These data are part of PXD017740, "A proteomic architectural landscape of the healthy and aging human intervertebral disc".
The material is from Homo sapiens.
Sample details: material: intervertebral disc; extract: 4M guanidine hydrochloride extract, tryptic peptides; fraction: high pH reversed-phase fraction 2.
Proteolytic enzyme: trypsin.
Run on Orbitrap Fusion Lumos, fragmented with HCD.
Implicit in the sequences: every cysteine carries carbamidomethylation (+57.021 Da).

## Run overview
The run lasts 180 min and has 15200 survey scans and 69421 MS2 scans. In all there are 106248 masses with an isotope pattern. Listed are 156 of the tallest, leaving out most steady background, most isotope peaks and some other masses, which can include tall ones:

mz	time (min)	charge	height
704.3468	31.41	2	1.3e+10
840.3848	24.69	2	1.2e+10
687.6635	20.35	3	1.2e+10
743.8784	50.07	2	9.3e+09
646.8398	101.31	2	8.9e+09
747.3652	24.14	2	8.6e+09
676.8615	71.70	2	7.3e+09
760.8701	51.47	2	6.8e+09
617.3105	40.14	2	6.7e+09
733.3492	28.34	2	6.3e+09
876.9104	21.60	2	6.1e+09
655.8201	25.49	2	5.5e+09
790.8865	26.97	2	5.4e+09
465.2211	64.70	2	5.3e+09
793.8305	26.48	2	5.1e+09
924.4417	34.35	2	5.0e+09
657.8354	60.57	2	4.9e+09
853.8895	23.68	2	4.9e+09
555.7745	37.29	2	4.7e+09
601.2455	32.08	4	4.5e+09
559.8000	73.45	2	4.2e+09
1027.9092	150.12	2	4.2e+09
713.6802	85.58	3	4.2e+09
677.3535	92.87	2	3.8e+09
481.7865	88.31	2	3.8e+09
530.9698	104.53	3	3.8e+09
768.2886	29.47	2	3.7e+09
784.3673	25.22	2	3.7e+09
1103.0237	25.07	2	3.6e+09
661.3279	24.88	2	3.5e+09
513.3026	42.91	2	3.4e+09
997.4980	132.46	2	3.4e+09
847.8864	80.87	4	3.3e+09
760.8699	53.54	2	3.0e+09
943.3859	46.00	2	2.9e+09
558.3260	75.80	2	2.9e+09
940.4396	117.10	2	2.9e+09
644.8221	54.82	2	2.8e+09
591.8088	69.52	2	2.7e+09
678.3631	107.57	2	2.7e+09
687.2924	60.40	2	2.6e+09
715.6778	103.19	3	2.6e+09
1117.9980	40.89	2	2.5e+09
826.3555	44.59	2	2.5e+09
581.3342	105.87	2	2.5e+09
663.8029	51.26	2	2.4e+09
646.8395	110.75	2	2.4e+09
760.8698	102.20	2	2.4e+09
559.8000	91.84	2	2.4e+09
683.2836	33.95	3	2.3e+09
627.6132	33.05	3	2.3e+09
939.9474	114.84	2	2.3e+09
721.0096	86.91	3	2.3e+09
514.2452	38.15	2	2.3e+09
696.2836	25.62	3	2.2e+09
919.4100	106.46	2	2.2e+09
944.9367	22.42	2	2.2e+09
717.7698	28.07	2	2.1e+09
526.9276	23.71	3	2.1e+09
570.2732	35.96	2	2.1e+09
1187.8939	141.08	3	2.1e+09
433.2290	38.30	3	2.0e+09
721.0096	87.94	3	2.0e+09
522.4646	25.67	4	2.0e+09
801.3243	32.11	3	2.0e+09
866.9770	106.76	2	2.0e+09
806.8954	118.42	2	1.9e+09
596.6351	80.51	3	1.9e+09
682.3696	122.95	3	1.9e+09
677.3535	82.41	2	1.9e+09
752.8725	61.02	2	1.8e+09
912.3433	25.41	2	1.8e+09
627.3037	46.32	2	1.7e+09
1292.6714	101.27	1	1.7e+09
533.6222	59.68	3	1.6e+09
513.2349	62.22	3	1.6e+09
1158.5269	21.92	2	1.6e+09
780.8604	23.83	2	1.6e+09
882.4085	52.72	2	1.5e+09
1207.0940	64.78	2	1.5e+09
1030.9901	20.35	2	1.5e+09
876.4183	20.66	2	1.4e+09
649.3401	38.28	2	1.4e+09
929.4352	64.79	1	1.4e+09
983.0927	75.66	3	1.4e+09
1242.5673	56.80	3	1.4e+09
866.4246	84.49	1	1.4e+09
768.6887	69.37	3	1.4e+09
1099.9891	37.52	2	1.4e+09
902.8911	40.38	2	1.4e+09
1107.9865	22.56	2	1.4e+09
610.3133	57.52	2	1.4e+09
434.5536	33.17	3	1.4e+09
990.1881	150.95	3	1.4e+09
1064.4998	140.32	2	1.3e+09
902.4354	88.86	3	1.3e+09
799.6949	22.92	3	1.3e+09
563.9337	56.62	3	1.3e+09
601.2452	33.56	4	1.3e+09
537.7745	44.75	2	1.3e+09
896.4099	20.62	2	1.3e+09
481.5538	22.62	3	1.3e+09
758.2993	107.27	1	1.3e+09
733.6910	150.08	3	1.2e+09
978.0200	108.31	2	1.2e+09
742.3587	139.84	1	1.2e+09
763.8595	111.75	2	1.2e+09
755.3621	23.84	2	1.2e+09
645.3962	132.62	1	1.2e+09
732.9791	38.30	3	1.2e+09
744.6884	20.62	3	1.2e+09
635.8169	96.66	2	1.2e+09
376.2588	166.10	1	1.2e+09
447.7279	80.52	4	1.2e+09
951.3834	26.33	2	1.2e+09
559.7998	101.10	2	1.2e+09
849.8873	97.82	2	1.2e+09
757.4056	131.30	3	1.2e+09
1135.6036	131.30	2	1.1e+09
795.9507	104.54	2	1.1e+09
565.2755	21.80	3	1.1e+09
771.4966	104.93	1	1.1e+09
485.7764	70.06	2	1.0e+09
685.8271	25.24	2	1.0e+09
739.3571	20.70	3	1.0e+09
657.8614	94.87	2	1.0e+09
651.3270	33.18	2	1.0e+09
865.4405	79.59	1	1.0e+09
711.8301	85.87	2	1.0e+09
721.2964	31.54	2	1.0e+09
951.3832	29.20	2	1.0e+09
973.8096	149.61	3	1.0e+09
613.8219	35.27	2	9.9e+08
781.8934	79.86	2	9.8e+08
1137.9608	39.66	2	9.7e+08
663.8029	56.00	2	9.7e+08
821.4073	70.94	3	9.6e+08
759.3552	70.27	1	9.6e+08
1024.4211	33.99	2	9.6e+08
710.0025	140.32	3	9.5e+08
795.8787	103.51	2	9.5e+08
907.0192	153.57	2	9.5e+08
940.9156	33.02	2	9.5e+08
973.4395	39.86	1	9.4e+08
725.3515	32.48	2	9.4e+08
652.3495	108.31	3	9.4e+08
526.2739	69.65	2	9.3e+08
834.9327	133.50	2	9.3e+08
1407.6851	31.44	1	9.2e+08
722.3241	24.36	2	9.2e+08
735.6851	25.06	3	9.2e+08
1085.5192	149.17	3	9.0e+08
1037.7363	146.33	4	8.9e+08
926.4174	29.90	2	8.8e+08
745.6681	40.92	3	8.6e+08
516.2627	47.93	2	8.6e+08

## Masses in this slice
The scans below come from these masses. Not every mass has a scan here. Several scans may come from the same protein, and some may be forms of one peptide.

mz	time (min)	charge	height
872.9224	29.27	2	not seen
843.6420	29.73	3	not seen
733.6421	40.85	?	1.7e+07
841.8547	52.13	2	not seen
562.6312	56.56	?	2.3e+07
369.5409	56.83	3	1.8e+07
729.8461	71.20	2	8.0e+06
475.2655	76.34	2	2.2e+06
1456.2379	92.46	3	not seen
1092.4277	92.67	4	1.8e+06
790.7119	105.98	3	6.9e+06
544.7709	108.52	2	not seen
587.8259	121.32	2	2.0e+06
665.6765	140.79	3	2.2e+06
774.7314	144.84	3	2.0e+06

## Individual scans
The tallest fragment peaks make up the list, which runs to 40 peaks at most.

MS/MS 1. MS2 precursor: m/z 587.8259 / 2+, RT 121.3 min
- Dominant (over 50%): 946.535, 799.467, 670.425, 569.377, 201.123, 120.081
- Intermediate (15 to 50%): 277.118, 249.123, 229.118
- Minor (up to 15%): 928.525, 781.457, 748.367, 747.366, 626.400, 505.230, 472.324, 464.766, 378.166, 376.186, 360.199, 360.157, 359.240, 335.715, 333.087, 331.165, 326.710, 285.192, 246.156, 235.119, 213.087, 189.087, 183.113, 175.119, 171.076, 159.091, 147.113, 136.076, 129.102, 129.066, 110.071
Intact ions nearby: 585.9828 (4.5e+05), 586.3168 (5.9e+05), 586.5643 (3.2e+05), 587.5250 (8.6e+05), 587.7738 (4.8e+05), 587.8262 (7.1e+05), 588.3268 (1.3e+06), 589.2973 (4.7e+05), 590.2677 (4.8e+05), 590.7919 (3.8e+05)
Fragment ions:
175.119	y1 +R
246.156	y2 +A
359.240	y3 +L
472.324	y4 +I
569.377	y5 +P
285.192	y5 2+
670.425	y6 +T
335.715	y6 2+
799.467	y7 +E
946.535	y8 +F
229.118	b2 +N(deam)L
376.186	b3 +F
505.230	b4 +E
326.710	y6-H2O 2+
781.457	y7-H2O
928.525	y8-H2O
464.766	y8-H2O 2+
201.123	a2
249.123	FE-CO internal
277.118	FE internal
360.157	FET-H2O internal
378.166	FET internal
120.081	F immonium
Sequence: N(deam)LFETPILAR
Match probability: 98%
From: Lactadherin (MFGE8, Q08431)

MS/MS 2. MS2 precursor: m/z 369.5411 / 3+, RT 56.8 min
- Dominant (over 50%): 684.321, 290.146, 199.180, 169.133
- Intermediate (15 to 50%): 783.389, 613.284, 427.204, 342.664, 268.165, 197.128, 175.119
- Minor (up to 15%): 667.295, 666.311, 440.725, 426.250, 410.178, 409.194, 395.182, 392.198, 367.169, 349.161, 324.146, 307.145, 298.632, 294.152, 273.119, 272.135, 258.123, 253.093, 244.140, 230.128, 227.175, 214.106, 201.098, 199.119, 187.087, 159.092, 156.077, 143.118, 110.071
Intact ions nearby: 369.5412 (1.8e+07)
Fragment ions:
175.119	y1 +R
290.146	y2 +N(deam)
427.204	y3 +H
214.106	y3 2+
613.284	y4 +W
307.145	y4 2+
684.321	y5 +A
342.664	y5 2+
783.389	y6 +V
392.198	y6 2+
440.725	y7 2+ +P
294.152	y7 3+
227.175	b2 +IL
272.135	y2-H2O
273.119	y2-NH3
409.194	y3-H2O
410.178	y3-NH3
298.632	y4-NH3 2+
667.295	y5-NH3
199.180	a2
169.133	PV-CO internal
197.128	PV internal
230.128	AW-CO internal
253.093	HN(deam) internal
258.123	AW internal
268.165	PVA internal
324.146	WH internal
395.182	AWH internal
110.071	H immonium
159.092	W immonium
Sequence: ILPVAWHN(deam)R
Match probability: 90%
From: Lactadherin (MFGE8, Q08431)

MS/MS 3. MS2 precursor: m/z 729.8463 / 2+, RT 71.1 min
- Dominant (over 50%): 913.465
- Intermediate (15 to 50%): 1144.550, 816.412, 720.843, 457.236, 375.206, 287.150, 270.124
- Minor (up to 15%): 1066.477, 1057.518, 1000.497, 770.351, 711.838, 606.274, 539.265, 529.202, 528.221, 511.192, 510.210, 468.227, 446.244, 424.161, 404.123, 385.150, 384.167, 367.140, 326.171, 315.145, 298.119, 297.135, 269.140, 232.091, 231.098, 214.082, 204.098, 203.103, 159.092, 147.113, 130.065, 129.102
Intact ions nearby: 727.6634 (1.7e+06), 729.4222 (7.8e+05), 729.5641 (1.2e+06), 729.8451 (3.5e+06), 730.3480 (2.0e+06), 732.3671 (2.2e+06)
Fragment ions:
147.113	y1 +K
375.206	y3 +PM
446.244	y4 +A
606.274	y5 +C
816.412	y7 +PI
913.465	y8 +P
457.236	y8 2+
1000.497	y9 +S
1057.518	y10 +G
1144.550	y11 +S
315.145	b2 +QW
129.102	y1-H2O
297.135	b2-H2O
298.119	b2-NH3
384.167	b3-H2O
385.150	b3-NH3
528.221	b5-H2O
529.202	b5-NH3
1066.477	b10-H2O
287.150	a2
720.843	parent-H2O 2+
214.082	SGS-H2O internal
232.091	SGS internal
468.227	PPIC internal
539.265	PPICA internal
159.092	W immonium
Sequence: QWSGSPPICAPMK
Match probability: 99%
From: Sushi repeat-containing protein SRPX2 (SRPX2, O60687)

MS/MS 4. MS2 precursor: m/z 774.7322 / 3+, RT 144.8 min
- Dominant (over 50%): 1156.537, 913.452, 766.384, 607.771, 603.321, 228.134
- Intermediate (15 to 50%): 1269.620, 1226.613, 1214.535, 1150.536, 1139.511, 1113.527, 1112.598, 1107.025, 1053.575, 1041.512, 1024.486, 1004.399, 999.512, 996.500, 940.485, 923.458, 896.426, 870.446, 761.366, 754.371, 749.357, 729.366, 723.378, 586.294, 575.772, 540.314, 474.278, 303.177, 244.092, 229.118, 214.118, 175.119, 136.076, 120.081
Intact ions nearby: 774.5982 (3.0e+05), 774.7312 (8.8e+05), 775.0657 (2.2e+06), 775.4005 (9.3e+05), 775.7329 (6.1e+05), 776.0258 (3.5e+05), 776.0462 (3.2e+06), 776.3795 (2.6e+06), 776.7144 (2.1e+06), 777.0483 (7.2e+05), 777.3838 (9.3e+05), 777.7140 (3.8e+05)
Fragment ions:
175.119	y1 +R
303.177	y2 +Q
474.278	y3 +K(carb)
603.321	y4 +E
766.384	y5 +Y
913.452	y6 +F
1041.512	y7 +Q
1156.537	y8 +D
1269.620	y9 +L
228.134	b2 +IN
540.314	b5 +VNV
940.485	b10
1053.575	b11 +L
586.294	y4-NH3
749.357	y5-NH3
896.426	y6-NH3
1024.486	y7-NH3
1139.511	y8-NH3
723.378	b7-H2O
923.458	b10-NH3
214.118	NV internal
229.118	LD internal
244.092	DQ internal
120.081	F immonium
136.076	Y immonium
Sequence: INVNVNSAAGLLDQFYEK(carb)QR
Match probability: 90%
From: Sushi repeat-containing protein SRPX2 (SRPX2, O60687)

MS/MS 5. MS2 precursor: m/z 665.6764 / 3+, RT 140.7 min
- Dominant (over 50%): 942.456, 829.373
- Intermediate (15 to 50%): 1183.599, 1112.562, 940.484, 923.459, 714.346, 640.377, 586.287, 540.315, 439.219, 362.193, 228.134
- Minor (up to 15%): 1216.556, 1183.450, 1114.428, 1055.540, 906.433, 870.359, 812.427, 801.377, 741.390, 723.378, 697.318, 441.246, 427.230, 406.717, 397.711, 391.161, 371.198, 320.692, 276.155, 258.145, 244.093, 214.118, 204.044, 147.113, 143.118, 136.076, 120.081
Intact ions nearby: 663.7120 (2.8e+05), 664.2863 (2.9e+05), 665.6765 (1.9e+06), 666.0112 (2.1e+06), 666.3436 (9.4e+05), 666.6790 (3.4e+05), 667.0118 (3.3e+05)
Compared with scan 4, this peptide measures about 327.17 Da lighter. Shared peaks include that scan's b2, b5 and b10. Shifted by that mass: scan 4's y3 to 147.113 (y1 here), y4 to 276.155 (y2 here), y5 to 439.219 (y3 here), y6 to 586.287 (y4 here), y7 to 714.346 (y5 here).
Fragment ions:
147.113	y1 +K
276.155	y2 +E
439.219	y3 +Y
586.287	y4 +F
714.346	y5 +Q
829.373	y6 +D
942.456	y7 +L
1055.540	y8 +L
1112.562	y9 +G
1183.599	y10 +A
228.134	b2 +IN
441.246	b4 +VN
540.315	b5 +V
741.390	b7 +NS
812.427	b8 +A
940.484	b10 +AG
258.145	y2-H2O
697.318	y5-NH3
723.378	b7-H2O
923.459	b10-NH3
214.118	NV internal
244.093	DQ internal
391.161	DQF internal
427.230	NVNV internal
120.081	F immonium
136.076	Y immonium
Sequence: INVNVNSAAGLLDQFYEK
Match probability: 99%
From: Sushi repeat-containing protein SRPX2 (SRPX2, O60687)

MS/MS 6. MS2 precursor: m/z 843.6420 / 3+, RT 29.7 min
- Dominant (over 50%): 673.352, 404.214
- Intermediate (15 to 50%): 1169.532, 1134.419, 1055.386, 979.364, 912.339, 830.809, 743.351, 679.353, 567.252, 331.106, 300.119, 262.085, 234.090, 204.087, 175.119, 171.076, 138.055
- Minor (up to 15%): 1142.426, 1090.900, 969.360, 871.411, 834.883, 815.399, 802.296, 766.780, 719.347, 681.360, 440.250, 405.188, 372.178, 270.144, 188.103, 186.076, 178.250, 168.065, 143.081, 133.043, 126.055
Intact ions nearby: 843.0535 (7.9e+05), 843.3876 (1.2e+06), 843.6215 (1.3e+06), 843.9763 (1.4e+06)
Fragment ions:
175.119	y1 +R
567.252	y5
979.364	y8 +HCD
1142.426	y9 +Y
766.780	y12 2+ +TCE
802.296	y13 2+ +A
830.809	y14 2+ +G
912.339	y15 2+ +Y
969.360	y16 2+ +N
1055.386	y18 2+ +GD
1090.900	y19 2+ +A
1134.419	y20 2+ +S
262.085	b2 +CT
331.106	b3-H2O
133.043	a1
234.090	a2
Sequence: CTSAGDNYGATCEYHCDGGYDR
Match probability: 99%
From: Sushi repeat-containing protein SRPX2 (SRPX2, O60687)

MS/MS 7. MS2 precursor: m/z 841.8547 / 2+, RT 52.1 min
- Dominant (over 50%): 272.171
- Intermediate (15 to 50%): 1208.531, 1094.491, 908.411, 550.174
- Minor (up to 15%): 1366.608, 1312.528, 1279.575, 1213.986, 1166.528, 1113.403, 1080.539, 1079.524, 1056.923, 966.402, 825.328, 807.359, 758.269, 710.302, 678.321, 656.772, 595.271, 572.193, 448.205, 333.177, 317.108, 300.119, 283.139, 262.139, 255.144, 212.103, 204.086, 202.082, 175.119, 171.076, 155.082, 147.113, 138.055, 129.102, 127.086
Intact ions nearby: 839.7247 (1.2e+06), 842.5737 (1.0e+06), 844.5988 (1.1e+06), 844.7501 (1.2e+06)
Fragment ions:
175.119	y1 +R
272.171	y2 +P
678.321	y5 +YQD
807.359	y6 +E
908.411	y7 +T
1094.491	y8 +W
1208.531	y9 +N
1279.575	y10 +A
1366.608	y11 +S
202.082	b2 +SN
317.108	b3 +D
255.144	y2-NH3
572.193	b6-NH3
758.269	b7-NH3
Sequence: SNDSANWTEYQDPR
Match probability: 99%
From: Lactadherin (MFGE8, Q08431)

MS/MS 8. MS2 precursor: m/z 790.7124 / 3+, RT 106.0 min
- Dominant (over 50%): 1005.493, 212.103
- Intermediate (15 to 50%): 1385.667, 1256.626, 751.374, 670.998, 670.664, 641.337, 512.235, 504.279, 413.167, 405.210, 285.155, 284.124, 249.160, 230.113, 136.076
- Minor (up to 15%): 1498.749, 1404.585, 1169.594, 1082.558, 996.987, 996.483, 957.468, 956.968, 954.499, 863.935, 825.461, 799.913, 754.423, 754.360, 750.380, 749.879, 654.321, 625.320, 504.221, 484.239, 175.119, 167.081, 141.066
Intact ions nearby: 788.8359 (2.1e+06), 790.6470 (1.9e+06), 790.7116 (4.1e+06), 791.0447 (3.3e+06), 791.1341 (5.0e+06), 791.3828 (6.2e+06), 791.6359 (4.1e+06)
Fragment ions:
175.119	y1 +R
405.210	y3 +TE
504.279	y4 +V
641.337	y5 +H
754.423	y6 +L
825.461	y7 +A
954.499	y8 +E
1082.558	y9 +Q
1169.594	y10 +S
1256.626	y11 +S
1385.667	y12 +E
1498.749	y13 +L
749.879	y13 2+
863.935	y15 2+ +EV
956.968	y17 2+ +GE
1005.493	y18 2+ +P
230.113	b3 +GTA
996.483	y18-H2O 2+
996.987	y18-NH3 2+
141.066	b2-H2O
212.103	b3-H2O
284.124	PGE internal
413.167	PGEE internal
512.235	PGEEV internal
625.320	PGEEVL internal
750.380	y13 2+ isotope
957.468	y17 2+ isotope
Sequence: GTAMPGEEVLESSQEALHVTER
Match probability: 99%
From: Gremlin-1 (GREM1, O60565)

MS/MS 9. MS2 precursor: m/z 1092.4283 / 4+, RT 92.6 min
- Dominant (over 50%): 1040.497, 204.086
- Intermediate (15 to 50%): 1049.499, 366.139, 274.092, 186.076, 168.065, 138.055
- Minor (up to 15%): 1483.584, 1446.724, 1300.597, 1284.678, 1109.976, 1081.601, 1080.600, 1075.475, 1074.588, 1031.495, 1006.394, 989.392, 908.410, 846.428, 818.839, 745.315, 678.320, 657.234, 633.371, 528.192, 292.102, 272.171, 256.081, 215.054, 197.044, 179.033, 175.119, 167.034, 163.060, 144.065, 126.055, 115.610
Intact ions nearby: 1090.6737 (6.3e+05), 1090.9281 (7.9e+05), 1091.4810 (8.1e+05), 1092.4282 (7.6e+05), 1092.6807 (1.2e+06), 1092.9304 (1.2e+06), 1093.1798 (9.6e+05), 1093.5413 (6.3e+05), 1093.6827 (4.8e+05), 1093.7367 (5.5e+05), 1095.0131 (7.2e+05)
Fragment ions: no assignments
Sequence: unassigned

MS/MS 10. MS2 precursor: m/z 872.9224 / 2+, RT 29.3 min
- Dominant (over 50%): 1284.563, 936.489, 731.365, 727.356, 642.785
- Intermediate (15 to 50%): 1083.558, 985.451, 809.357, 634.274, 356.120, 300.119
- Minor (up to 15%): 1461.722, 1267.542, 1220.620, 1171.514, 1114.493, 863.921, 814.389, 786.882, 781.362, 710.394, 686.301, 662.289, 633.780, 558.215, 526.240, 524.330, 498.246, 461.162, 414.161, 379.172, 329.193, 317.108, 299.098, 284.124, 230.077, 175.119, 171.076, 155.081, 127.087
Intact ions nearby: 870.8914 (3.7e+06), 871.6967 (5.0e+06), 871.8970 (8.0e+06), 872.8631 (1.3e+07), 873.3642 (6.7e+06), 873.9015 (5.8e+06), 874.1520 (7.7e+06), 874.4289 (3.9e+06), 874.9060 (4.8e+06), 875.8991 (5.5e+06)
Fragment ions:
175.119	y1 +R
524.330	y4 +HVI
710.394	y6 +GE
936.489	y8 +PE
1083.558	y9 +F
1220.620	y10 +H
1461.722	y13 +PGS
731.365	y13 2+
155.081	b2 +GP
284.124	b3 +E
662.289	b7
809.357	b8 +F
786.882	y14-H2O 2+
127.087	a2
781.362	a8
863.921	parent-H2O 2+
379.172	PGSH internal
526.240	PGSHF internal
Sequence: GPEPGSHFPEGEHVIR
Match probability: 99%
From: Sushi repeat-containing protein SRPX2 (SRPX2, O60687)

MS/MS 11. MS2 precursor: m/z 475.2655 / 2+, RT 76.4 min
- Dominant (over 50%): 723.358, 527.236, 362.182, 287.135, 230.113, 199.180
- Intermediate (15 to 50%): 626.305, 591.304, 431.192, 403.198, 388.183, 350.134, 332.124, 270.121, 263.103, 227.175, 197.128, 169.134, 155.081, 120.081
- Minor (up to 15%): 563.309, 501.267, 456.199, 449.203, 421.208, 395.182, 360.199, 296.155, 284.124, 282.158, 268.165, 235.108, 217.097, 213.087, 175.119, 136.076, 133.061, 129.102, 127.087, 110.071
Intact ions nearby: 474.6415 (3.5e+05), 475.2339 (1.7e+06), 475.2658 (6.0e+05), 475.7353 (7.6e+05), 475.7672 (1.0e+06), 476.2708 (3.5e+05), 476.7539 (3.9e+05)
Relative to scan 2, the neutral mass is about 157.09 Da lighter. Shared peaks include that scan's b2. Moved by the same mass: that scan's y2 to 133.061 (y1 here), y3 to 270.121 (y2 here), y4 to 456.199 (y3 here), y5 to 527.236 (y4 here), y6 to 626.305 (y5 here).
Fragment ions:
133.061	y1 +N
270.121	y2 +H
456.199	y3 +W
527.236	y4 +A
626.305	y5 +V
723.358	y6 +P
362.182	y6 2+
227.175	b2 +IL
199.180	a2
268.165	PVA internal
395.182	AWH internal
591.304	PVAWH internal
110.071	H immonium
Sequence: ILPVAWHN
Match probability: 99%
From: Lactadherin (MFGE8, Q08431)

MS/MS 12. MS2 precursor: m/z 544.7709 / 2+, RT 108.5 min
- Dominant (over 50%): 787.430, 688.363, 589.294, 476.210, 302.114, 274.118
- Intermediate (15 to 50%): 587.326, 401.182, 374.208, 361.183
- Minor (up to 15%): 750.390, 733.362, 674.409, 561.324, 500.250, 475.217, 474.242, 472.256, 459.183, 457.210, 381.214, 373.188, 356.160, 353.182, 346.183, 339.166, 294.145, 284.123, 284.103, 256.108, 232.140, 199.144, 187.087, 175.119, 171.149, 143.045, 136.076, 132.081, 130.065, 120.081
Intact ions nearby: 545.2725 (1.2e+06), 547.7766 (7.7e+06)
Fragment ions: no assignments
Sequence: unassigned

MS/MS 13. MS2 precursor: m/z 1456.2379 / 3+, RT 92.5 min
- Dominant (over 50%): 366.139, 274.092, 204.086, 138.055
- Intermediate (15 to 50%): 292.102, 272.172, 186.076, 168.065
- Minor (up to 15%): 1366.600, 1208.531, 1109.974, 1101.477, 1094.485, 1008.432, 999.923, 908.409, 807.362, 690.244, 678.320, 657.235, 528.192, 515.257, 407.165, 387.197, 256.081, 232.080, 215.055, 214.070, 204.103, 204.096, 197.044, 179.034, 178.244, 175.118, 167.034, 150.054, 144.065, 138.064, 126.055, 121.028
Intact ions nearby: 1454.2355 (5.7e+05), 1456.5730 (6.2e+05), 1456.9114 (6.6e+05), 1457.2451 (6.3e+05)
Fragment ions:
175.118	y1 +R
272.172	y2 +P
387.197	y3 +D
515.257	y4 +Q
678.320	y5 +Y
807.362	y6 +E
908.409	y7 +T
1094.485	y8 +W
1208.531	y9 +N
1366.600	y11 +SA
138.055	HexNAc fragment
144.065	HexNAc fragment
168.065	HexNAc-2H2O
186.076	HexNAc-H2O
204.086	HexNAc
366.139	HexHexNAc
528.192	Hex2HexNAc
1008.432	Y0 2+
1109.974	Y1 2+
Sequence: VAYSNDSANWTEYQDPR with an N-glycan of about 2351 Da, composition not settled
Match probability: 90%
From: Lactadherin (MFGE8, Q08431)

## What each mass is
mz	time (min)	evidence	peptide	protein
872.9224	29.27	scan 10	GPEPGSHFPEGEHVIR	SRPX2
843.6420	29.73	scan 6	CTSAGDNYGATCEYHCDGGYDR	SRPX2
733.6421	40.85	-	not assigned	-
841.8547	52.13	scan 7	SNDSANWTEYQDPR	MFGE8
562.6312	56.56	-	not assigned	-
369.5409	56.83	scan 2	ILPVAWHN(deam)R	MFGE8
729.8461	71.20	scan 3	QWSGSPPICAPMK	SRPX2
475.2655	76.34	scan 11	ILPVAWHN	MFGE8
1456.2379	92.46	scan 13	VAYSNDSANWTEYQDPR, glycosylated (about 2351 Da of glycan, composition uncertain)	MFGE8
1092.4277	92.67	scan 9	not assigned	-
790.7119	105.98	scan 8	GTAMPGEEVLESSQEALHVTER	GREM1
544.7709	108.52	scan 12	not assigned	-
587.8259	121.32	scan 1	N(deam)LFETPILAR	MFGE8
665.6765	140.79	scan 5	INVNVNSAAGLLDQFYEK	SRPX2
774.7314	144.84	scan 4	INVNVNSAAGLLDQFYEK(carb)QR	SRPX2

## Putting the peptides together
- Scans 1, 2, 7, 11 and 13: 5 peptides of Lactadherin (MFGE8, Q08431). These scans cover residues 321-337, 356-365 and 369-377 of its 387 residues.
- Scans 3, 4, 5, 6 and 10: 5 peptides of Sushi repeat-containing protein SRPX2 (SRPX2, O60687). These scans cover residues 225-240, 277-298 and 311-343 of its 465 residues.